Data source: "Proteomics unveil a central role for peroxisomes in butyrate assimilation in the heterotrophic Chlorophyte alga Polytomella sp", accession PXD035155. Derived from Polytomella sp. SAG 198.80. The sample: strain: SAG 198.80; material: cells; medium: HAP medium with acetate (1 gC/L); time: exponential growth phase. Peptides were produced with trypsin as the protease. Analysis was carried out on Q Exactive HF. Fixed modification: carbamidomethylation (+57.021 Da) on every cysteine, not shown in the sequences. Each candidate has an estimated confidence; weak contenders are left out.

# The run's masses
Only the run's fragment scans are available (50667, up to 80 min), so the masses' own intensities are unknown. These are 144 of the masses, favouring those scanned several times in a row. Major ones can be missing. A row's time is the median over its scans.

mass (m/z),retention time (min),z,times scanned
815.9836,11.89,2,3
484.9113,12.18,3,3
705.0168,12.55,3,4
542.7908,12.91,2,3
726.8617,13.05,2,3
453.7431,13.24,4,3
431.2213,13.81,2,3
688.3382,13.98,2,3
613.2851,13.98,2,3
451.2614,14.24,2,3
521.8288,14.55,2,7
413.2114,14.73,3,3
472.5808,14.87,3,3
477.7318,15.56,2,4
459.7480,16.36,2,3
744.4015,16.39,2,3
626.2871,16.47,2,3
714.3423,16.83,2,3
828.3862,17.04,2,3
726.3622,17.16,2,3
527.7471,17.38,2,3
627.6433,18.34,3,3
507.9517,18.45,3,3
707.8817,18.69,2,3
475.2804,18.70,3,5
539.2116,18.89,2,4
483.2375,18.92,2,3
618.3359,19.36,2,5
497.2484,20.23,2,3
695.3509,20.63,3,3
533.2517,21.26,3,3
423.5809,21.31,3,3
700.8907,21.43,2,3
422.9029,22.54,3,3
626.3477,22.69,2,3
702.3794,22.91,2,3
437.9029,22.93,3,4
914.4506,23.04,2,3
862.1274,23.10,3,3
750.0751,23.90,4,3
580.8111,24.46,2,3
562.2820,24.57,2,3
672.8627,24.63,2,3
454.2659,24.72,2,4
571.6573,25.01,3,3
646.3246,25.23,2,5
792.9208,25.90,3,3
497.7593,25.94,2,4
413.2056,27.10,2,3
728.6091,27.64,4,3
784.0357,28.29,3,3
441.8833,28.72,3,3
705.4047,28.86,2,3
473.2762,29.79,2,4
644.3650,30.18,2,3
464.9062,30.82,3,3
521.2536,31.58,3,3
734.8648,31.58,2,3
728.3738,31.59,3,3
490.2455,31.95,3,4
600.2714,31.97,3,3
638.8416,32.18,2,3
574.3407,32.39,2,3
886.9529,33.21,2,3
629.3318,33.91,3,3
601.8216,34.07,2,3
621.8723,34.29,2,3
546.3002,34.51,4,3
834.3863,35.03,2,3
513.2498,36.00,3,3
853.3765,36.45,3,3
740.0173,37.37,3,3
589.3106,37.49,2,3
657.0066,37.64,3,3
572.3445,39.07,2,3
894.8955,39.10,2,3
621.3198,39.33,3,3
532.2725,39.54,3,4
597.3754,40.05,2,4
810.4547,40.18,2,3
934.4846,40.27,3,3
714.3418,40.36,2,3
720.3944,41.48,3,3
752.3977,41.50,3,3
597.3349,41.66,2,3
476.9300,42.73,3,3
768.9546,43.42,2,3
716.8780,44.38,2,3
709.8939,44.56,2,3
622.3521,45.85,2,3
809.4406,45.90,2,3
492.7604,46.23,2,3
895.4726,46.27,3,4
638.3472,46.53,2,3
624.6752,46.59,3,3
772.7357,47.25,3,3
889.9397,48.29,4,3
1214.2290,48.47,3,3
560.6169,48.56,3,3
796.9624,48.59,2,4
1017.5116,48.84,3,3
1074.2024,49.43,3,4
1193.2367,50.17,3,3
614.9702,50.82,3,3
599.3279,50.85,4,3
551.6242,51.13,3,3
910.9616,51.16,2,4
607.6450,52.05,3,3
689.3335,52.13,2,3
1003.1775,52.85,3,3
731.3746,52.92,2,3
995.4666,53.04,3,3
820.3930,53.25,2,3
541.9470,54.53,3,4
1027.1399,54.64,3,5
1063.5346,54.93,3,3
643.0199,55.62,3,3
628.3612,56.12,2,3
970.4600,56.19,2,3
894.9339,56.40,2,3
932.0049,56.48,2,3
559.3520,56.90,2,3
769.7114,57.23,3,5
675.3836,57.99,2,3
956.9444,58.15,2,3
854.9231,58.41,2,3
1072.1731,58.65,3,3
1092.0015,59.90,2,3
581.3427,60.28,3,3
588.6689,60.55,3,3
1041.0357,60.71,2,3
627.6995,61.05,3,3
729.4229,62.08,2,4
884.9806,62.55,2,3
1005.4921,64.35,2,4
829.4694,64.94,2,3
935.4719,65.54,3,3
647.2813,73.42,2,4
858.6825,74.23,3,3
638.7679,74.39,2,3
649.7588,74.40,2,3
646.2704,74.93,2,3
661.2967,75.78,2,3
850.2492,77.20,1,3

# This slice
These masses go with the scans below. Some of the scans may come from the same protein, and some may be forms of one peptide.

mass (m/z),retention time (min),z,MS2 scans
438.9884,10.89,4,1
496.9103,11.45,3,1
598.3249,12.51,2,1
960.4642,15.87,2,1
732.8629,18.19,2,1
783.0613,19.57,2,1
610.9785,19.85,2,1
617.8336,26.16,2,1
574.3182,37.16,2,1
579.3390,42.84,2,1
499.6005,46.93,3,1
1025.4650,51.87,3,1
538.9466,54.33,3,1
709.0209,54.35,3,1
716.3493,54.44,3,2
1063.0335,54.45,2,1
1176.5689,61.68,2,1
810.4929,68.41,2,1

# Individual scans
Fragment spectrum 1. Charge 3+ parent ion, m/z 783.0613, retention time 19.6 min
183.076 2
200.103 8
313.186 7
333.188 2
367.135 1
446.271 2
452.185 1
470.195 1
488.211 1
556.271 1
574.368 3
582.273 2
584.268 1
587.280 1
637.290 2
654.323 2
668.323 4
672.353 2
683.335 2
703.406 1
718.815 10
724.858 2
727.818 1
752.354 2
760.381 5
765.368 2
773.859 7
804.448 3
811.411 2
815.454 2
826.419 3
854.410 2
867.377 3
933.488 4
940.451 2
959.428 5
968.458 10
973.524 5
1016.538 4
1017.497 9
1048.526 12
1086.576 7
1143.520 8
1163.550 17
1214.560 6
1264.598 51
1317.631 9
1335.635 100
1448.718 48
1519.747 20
Marked peaks:
y3 +ASR	333.188
y4 +I	446.271
y5 +K	574.368
y6 +E	703.406
y7 +T	804.448
y8 +E	933.488
y9 +D	1048.526
y10 +D	1163.550
y10++	582.273
y11 +T	1264.598
y12 +A	1335.635
y12++	668.323
y13 +I	1448.718
y13++	724.858
y14 +A	1519.747
y14++	760.381
y16++ +ST	854.410
y19++ +GGN	968.458
b2 +AQ	200.103
b3 +L	313.186
y12-H2O	1317.631
b2-NH3	183.076
Peptide: AQLVGGNSTAIATDDETEKIASR [confident]

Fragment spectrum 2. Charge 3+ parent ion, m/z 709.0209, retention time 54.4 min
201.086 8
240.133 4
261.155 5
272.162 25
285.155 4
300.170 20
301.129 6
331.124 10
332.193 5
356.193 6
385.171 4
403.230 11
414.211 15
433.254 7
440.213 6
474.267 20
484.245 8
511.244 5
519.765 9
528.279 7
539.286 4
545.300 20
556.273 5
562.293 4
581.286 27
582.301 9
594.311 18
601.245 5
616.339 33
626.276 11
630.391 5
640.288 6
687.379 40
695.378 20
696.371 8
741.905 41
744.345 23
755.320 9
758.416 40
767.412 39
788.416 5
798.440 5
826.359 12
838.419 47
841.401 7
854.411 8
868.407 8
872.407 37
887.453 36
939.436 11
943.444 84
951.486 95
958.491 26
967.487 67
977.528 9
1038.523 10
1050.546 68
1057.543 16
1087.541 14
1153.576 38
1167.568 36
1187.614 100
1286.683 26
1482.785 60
Marked peaks:
y2 +NK	261.155
y3 +A	332.193
y4 +A	403.230
y5 +A	474.267
y6 +A	545.300
y7 +A	616.339
y8 +A	687.379
y9 +A	758.416
y10 +E	887.453
y11 +A	958.491
y12 +E	1087.541
b2 +LW	300.170
b4 +ID	528.279
b6 +PA	696.371
b7 +A	767.412
b9 +AE	967.487
b10 +A	1038.523
b11 +E	1167.568
internal-PAA	240.133
internal-AAAA	285.155
internal-PAAAE	440.213
Peptide: LWIDPAAAEAEAEAAAAAAANK [confident]
Probably co-isolated: TNDVTLPVVHVIEFAAGTSR (3+, m/z 709.38): b3 331.124, y6 562.293, y9 951.486, y11 1187.614, y12 1286.683

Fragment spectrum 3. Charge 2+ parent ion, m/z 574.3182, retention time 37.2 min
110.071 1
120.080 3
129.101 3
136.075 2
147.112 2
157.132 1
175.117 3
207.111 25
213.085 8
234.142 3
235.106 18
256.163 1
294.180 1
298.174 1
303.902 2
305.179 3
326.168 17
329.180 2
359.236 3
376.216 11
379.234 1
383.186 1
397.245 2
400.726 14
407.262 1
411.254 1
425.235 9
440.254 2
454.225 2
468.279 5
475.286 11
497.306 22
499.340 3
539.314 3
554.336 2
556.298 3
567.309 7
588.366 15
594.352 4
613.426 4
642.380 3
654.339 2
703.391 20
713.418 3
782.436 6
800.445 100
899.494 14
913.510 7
Marked peaks: -
Peptide: no peptide assigned

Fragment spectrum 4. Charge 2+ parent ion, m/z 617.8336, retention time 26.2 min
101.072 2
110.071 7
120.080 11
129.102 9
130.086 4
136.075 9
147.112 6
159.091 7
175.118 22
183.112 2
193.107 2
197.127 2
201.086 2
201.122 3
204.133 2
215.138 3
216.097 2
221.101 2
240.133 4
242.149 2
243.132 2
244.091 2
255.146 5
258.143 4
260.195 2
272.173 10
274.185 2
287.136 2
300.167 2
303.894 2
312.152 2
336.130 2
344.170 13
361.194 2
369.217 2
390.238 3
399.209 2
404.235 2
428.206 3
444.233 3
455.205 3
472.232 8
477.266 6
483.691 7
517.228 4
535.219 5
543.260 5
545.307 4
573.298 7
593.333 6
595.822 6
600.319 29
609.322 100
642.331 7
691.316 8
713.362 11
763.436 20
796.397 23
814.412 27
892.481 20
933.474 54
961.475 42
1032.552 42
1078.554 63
Marked peaks:
y1 +R	175.118
y2 +V	274.185
y5 +ATF	593.333
y7 +AV	763.436
y8 +E	892.481
y9 +W	1078.554
b3 +RWE	472.232
b4 +A	543.260
b5 +V	642.331
b6 +A	713.362
b7 +T	814.412
b8 +F	961.475
b3-NH3	455.205
b7-H2O	796.397
a3	444.233
precursor-NH3++	609.322
internal-EA	201.086
internal-AVA	242.149
Imm-F	120.080
Imm-W	159.091
Peptide: RWEAVATFVR [confident]

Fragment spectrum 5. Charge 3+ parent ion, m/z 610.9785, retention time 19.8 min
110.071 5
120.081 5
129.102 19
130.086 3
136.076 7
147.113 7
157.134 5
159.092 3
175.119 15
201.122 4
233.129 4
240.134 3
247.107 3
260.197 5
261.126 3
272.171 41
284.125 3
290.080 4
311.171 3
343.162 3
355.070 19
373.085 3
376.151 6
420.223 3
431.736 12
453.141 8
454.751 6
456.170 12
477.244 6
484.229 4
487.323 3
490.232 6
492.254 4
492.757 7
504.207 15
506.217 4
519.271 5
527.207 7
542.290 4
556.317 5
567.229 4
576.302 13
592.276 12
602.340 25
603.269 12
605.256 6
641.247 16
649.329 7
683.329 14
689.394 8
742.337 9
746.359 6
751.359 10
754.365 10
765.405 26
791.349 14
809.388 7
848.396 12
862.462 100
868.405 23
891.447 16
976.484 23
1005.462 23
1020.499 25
Marked peaks:
y1 +K	147.113
y2 +L	260.197
y4 +QV	487.323
y5 +D	602.340
y6 +Y	765.405
y7 +P	862.462
y7++	431.736
b7	683.329
b8 +A	754.365
b9 +N	868.405
y1-H2O	129.102
y1-NH3	130.086
internal-PYD	376.151
internal-PDAGD	456.170
internal-PYDQ	504.207
internal-YDQV	506.217
internal-PDAGDA	527.207
internal-PYDQV	603.269
Imm-Y	136.076
Peptide: KVPDAGDANTPYDQVLK [confident]

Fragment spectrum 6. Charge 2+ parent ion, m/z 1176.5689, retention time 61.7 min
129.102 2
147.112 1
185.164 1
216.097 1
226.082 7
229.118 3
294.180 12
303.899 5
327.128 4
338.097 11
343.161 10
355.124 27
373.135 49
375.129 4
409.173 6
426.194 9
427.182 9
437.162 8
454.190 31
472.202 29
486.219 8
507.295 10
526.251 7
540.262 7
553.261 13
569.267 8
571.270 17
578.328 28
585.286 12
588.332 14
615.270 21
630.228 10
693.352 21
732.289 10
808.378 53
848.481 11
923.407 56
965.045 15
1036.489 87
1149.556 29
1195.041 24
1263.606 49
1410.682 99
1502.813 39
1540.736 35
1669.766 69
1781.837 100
Marked peaks:
y1 +K	147.112
y2 +F	294.180
y4 +NV	507.295
y5 +A	578.328
y6 +D	693.352
y7 +D	808.378
y8 +D	923.407
y9 +L	1036.489
y11 +NL	1263.606
y12 +F	1410.682
y15 +LEE	1781.837
b3 +ENE	373.135
b4 +V	472.202
b5 +V	571.270
y1-H2O	129.102
b2-H2O	226.082
b3-H2O	355.124
b4-H2O	454.190
b5-H2O	553.261
a2	216.097
internal-EV	229.118
internal-NEV	343.161
Peptide: ENEVVLEEFNLLDDDANVFK [confident]

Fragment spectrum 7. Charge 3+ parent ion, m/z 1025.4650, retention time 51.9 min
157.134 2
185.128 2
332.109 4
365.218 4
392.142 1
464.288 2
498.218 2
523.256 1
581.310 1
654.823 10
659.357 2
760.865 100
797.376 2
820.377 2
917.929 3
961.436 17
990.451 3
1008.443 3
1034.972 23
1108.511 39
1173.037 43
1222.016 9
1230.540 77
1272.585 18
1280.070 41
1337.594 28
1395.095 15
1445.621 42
Marked peaks:
y4	523.256
y10++	654.823
y12++ +PD	760.865
y15++ +QAD	917.929
y16++ +S	961.436
y17++ +F	1034.972
y18++ +F	1108.511
y19++ +E	1173.037
y20++ +D	1230.540
y21++ +V	1280.070
y22++ +D	1337.594
y23++ +D	1395.095
y24++ +T	1445.621
b2 +AL	185.128
y20-NH3++	1222.016
b5-H2O	498.218
a2	157.134
internal-TDD	332.109
internal-DEF	392.142
Peptide: ALTDDVDEFFSQADPDRENLCLYGQR [confident]

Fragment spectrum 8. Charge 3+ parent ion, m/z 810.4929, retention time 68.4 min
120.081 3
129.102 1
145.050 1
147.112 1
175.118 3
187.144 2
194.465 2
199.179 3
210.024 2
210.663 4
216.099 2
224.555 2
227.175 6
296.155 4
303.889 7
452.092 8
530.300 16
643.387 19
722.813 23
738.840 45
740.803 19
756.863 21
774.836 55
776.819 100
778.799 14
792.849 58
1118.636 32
Marked peaks:
y1 +R	175.118
y6	530.300
y7 +I	643.387
y11	1118.636
b2 +LL	227.175
a2	199.179
Imm-F	120.081
Peptide: LLFPLLFLLQISQFLIGAGVAR [possible]

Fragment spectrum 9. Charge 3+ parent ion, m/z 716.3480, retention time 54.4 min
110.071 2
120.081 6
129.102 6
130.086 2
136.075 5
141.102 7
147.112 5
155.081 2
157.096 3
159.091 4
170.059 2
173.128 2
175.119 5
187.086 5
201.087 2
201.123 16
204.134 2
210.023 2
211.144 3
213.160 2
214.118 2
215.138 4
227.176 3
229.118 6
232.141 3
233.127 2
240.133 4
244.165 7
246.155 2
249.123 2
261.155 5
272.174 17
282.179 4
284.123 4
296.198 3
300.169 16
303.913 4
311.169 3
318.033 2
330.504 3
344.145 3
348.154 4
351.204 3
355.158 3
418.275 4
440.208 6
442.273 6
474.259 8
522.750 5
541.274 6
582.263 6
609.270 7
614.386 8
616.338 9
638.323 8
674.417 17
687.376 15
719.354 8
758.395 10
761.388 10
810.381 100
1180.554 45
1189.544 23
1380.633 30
Marked peaks:
y1 +K	147.112
y2 +N	261.155
y7	616.338
y8 +A	687.376
y13	1180.554
y15 +AE	1380.633
y18++ +PAA	810.381
b2 +LW	300.169
b11	1189.544
y1-H2O	129.102
y1-NH3	130.086
y13-NH3++	582.263
a2	272.174
internal-AE	201.087
internal-ID-CO	201.123
internal-AAA	214.118
internal-ID	229.118
internal-PAA	240.133
internal-DPA	284.123
internal-PAAA	311.169
internal-DPAA	355.158
Imm-W	159.091
Peptide: LWIDPAAAEAEAEAAAAAAANK plus a sodium ion in place of a proton (+21.982 Da), site not determined [possible]

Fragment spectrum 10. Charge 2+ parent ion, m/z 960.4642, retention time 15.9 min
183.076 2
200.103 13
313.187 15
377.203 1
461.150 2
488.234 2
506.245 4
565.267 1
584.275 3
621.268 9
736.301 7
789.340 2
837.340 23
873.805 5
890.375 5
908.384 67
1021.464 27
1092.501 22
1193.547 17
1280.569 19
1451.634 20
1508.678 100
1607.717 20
Compared with scan 1, the neutral mass is about 427.25 Da lighter. Recurring here: that scan's b2 and b3. Shifted by that mass: that scan's y7 to 377.203 (y3 here), y8 to 506.245 (y4 here), y9 to 621.268 (y5 here), y10 to 736.301 (y6 here), y11 to 837.340 (y7 here).
Marked peaks:
y3 +TEK	377.203
y4 +E	506.245
y5 +D	621.268
y6 +D	736.301
y7 +T	837.340
y8 +A	908.384
y9 +I	1021.464
y10 +A	1092.501
y11 +T	1193.547
y12 +S	1280.569
y14 +GN	1451.634
y15 +G	1508.678
y16 +V	1607.717
b2 +AQ	200.103
b3 +L	313.187
y4-H2O	488.234
y8-H2O	890.375
b2-NH3	183.076
internal-TDDE	461.150
Peptide: AQLVGGNSTAIATDDETEK [confident]

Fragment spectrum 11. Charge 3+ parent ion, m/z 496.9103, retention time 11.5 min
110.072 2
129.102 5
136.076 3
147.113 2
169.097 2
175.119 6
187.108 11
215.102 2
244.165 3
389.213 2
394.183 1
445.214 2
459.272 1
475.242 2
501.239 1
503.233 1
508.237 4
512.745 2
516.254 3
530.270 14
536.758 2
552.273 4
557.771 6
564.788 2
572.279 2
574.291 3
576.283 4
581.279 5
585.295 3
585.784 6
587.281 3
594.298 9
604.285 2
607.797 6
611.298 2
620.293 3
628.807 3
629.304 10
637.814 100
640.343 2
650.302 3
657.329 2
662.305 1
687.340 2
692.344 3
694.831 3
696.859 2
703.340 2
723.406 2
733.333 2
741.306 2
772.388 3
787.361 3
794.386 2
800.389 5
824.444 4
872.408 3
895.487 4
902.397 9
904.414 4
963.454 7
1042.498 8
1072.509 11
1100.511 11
Marked peaks:
y1 +R	175.119
y3 +YH	475.242
y4 +E	604.285
y5 +E	733.333
y6++ +R	445.214
y8++ +GI	530.270
y9++ +Q	594.298
y10++ +S	637.814
y11++ +V	687.340
b2 +DV	215.102
y6-NH3	872.408
y8-NH3	1042.498
y9-H2O++	585.295
y9-NH3++	585.784
y10-H2O++	628.807
y10-NH3++	629.304
a2	187.108
Imm-H	110.072
Imm-Y	136.076
Peptide: DVSQGIREEYHR [confident]

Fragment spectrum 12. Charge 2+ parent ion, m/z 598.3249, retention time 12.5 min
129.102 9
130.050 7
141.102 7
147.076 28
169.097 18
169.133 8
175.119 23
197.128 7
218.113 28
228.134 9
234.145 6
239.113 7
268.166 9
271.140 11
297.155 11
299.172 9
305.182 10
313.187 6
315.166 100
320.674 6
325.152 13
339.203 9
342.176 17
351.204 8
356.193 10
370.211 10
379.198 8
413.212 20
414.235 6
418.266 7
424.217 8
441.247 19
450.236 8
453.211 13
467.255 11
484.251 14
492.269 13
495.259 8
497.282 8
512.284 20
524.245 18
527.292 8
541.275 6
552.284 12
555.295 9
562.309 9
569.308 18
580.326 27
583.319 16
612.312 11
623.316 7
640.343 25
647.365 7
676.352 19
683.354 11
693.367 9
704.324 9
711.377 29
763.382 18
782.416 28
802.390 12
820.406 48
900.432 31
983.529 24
Marked peaks:
y1 +Q	147.076
y2 +A	218.113
y3 +P	315.166
y4 +V	414.235
b2 +VQ	228.134
b3 +A	299.172
b4 +A	370.211
b5 +A	441.247
b6 +Q	569.308
b7 +A	640.343
b8 +A	711.377
b9 +A	782.416
y1-NH3	130.050
y3-H2O	297.155
b5-NH3	424.217
b6-NH3	552.284
b7-NH3	623.316
b8-H2O	693.367
internal-AVP	268.166
internal-QAA	271.140
internal-AAAV	313.187
internal-AAVP	339.203
internal-QAAA	342.176
Peptide: VQAAAQAAAVPAQ [confident]

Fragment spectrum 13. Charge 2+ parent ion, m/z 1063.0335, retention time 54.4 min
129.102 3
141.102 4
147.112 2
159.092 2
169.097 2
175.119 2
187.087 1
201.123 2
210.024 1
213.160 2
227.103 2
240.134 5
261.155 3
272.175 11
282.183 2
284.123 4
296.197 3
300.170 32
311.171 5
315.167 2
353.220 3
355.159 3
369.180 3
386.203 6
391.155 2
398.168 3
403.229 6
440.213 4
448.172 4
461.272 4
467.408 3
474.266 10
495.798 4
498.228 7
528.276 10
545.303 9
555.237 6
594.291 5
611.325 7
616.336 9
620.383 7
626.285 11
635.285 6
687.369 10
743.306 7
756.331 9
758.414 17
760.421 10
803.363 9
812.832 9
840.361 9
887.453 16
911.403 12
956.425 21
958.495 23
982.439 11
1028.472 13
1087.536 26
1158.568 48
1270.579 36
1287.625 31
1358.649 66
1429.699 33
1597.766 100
The same neutral mass as scan 2, at another charge and at about the same time. Shared peaks include scan 2's y5, y6, y7, y8, y9, y10, y11 and y12.
Marked peaks:
y1 +K	147.112
y2 +N	261.155
y4 +AA	403.229
y5 +A	474.266
y6 +A	545.303
y7 +A	616.336
y8 +A	687.369
y9 +A	758.414
y10 +E	887.453
y11 +A	958.495
y12 +E	1087.536
y13 +A	1158.568
y14 +E	1287.625
y15 +A	1358.649
y16 +A	1429.699
y18 +PA	1597.766
b2 +LW	300.170
b4 +ID	528.276
y1-H2O	129.102
y3-NH3	315.167
y4-NH3	386.203
y14-NH3	1270.579
a2	272.175
internal-PA-CO	141.102
internal-PA	169.097
internal-PAA	240.134
internal-DPA	284.123
internal-PAAA	311.171
internal-DPAA	355.159
internal-PAAAE	440.213
Imm-W	159.092
Peptide: LWIDPAAAEAEAEAAAAAAANK [confident]

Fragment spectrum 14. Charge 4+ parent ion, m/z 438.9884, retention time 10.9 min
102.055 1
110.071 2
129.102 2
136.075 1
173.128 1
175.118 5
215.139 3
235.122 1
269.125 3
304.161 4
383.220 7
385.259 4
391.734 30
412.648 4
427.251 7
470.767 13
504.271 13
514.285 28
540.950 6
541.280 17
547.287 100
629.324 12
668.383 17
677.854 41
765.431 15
Marked peaks:
y1 +R	175.118
y3 +PL	385.259
y7++	391.734
y8++ +A	427.251
y9++ +S	470.767
y10++ +S	514.285
y12++ +TE	629.324
y13++ +P	677.854
y14+++ +R	504.271
y15+++ +E	547.287
y6-NH3	668.383
y7-NH3	765.431
y7-NH3++	383.220
a2	215.139
Imm-E	102.055
Peptide: IERPTESSAPSGRPLR [confident]

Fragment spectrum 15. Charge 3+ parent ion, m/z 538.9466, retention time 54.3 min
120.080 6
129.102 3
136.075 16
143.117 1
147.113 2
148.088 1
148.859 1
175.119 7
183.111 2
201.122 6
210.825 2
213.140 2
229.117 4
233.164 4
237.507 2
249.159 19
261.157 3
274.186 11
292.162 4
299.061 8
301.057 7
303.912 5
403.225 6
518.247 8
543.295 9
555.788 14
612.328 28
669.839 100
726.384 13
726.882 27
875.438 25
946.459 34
Marked peaks:
y1 +R	175.119
y2 +V	274.186
y3 +E	403.225
y4 +D	518.247
y9++	555.788
y10++ +I	612.328
y11++ +D	669.839
y12++ +L	726.384
y7-NH3	875.438
y8-NH3	946.459
a2	249.159
internal-LD-CO	201.122
internal-LD	229.117
internal-IF-CO	233.164
internal-IF	261.157
Imm-F	120.080
Imm-Y	136.075
Peptide: YLDIFAAFRDEVR [confident]

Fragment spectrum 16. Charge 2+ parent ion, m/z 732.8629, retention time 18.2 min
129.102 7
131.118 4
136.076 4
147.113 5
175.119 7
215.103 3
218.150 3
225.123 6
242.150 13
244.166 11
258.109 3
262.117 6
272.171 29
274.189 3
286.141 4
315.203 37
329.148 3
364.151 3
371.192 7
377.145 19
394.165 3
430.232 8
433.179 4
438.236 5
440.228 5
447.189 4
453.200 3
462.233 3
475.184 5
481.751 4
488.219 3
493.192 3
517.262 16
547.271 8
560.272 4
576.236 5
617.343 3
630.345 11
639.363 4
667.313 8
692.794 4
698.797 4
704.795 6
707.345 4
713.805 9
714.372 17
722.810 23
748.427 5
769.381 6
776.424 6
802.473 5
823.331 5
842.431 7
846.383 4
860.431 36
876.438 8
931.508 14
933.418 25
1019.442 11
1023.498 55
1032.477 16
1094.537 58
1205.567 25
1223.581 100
Marked peaks:
y1 +K	147.113
y2 +A	218.150
y3 +P	315.203
y4 +D	430.232
y5 +S	517.262
y6 +L	630.345
y8 +ET	860.431
y9 +Y	1023.498
y10 +A	1094.537
y11 +E	1223.581
b2 +IQ	242.150
b3 +E	371.192
y1-H2O	129.102
y7-NH3	714.372
y8-H2O	842.431
y11-H2O	1205.567
y12-H2O++	667.313
b2-NH3	225.123
internal-QE	258.109
internal-QEA	329.148
internal-EAY	364.151
internal-EAYE	493.192
Imm-Y	136.076
Peptide: IQEAYETLSDPAK [confident]

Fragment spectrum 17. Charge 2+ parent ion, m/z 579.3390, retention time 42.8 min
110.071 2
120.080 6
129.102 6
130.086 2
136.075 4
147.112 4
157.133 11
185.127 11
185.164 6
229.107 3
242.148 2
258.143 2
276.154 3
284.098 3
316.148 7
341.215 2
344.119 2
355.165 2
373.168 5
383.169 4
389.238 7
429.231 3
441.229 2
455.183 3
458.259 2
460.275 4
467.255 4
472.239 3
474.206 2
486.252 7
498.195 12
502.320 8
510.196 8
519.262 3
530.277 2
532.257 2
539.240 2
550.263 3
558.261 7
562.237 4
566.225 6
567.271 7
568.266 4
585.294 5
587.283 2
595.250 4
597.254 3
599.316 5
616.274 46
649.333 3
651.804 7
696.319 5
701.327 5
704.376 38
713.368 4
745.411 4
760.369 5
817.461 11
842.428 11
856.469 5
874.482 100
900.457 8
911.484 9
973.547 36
Marked peaks:
y1 +K	147.112
y2 +E	276.154
y3 +L	389.238
y4 +L	502.320
y6 +SD	704.376
y7 +I	817.461
y8 +G	874.482
y9 +V	973.547
b2 +AL	185.127
b4 +VG	341.215
y1-H2O	129.102
y1-NH3	130.086
y2-H2O	258.143
y8-H2O	856.469
y8-NH3++	429.231
a2	157.133
internal-ISD	316.148
internal-GISD	373.168
Peptide: ALVGISDLLEK [confident]

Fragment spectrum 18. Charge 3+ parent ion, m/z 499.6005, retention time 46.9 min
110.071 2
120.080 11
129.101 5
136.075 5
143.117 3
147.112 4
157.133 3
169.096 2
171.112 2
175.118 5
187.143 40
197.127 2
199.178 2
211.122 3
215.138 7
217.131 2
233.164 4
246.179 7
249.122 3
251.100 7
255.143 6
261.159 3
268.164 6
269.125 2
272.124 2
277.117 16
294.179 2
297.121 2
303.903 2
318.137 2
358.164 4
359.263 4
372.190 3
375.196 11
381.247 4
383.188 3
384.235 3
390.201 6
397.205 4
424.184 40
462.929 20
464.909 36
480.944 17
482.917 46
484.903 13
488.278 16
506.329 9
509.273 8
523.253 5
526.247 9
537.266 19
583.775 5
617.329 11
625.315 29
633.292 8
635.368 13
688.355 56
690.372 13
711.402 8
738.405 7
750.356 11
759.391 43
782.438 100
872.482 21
Marked peaks:
y1 +R	175.118
y3 +AE	375.196
y4 +L	488.278
y5 +E	617.329
y6 +A	688.355
y7 +A	759.391
y8 +L	872.482
b3 +LED	358.164
b5 +PA	526.247
b6 +V	625.315
b7 +L	738.405
a2	215.138
internal-PAV	268.164
internal-AAE	272.124
internal-PAVL	381.247
internal-DPAV	383.188
Peptide: LEDPAVLAAELAER [confident]
Probably co-isolated: TLFEFIVK (2+, m/z 498.79): y1 147.112, y2 246.179, y3 359.263, y4 506.329, y5 635.368, y6 782.438

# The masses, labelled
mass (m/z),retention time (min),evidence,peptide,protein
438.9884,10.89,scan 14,IERPTESSAPSGRPLR,Alfin N-terminal domain-containing protein (A0A7S0YAB0)
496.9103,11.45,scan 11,DVSQGIREEYHR,Uncharacterized protein (A0A7S0V121)
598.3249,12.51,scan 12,VQAAAQAAAVPAQ,Prefoldin subunit 6 (A0A7S0YAF3)
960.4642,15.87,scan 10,AQLVGGNSTAIATDDETEK,DnaJ homolog subfamily C member 2 (A0A7S0USX6)
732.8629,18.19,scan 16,IQEAYETLSDPAK,DnaJ homolog subfamily C member 2 (A0A7S0USX6)
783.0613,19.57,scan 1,AQLVGGNSTAIATDDETEKIASR,DnaJ homolog subfamily C member 2 (A0A7S0USX6)
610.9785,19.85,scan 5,KVPDAGDANTPYDQVLK,DnaJ homolog subfamily C member 2 (A0A7S0USX6)
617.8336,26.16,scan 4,RWEAVATFVR,DnaJ homolog subfamily C member 2 (A0A7S0USX6)
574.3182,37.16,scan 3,unknown,-
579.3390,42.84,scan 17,ALVGISDLLEK,DnaJ homolog subfamily C member 2 (A0A7S0USX6)
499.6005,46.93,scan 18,LEDPAVLAAELAER,Uncharacterized protein (A0A7S0UJY1)
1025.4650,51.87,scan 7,ALTDDVDEFFSQADPDRENLCLYGQR,Alfin N-terminal domain-containing protein (A0A7S0YAB0)
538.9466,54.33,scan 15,YLDIFAAFRDEVR,Uncharacterized protein (A0A7S0UJY1)
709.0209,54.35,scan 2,LWIDPAAAEAEAEAAAAAAANK,DnaJ homolog subfamily C member 2 (A0A7S0USX6)
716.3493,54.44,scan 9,"LWIDPAAAEAEAEAAAAAAANK plus a sodium ion in place of a proton (+21.982 Da), site not determined (only a guess)","DnaJ homolog subfamily C member 2 (A0A7S0USX6), if the peptide is right"
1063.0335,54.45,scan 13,LWIDPAAAEAEAEAAAAAAANK,DnaJ homolog subfamily C member 2 (A0A7S0USX6)
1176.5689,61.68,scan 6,ENEVVLEEFNLLDDDANVFK,Prefoldin subunit 6 (A0A7S0YAF3)
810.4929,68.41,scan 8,LLFPLLFLLQISQFLIGAGVAR (uncertain),"Uncharacterized protein (A0A7S0V121), if the peptide is right"

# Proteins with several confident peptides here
- Scans 1, 2, 4, 5, 10, 13, 16 and 17: 7 peptides of DnaJ homolog subfamily C member 2 (PPAR00522_LOCUS4686, A0A7S0USX6, Polytomella parva). These scans cover residues 57-78, 153-163, 173-185, 227-243, 384-406 and 502-511 of its 717 residues. Scan 9 may belong here too.
- Scans 6 and 12: 2 peptides of Prefoldin subunit 6 (PPAR00522_LOCUS5610, A0A7S0YAF3, Polytomella parva). These scans cover residues 39-58 and 115-127 of its 127 residues.
- Scans 7 and 14: 2 peptides of Alfin N-terminal domain-containing protein (PPAR00522_LOCUS1895, A0A7S0YAB0, Polytomella parva). These scans cover residues 24-49 and 158-173 of its 237 residues.
- Scans 15 and 18: 2 peptides of Uncharacterized protein (PPAR00522_LOCUS1220, A0A7S0UJY1, Polytomella parva). These scans cover residues 4-16 and 59-72 of its 187 residues.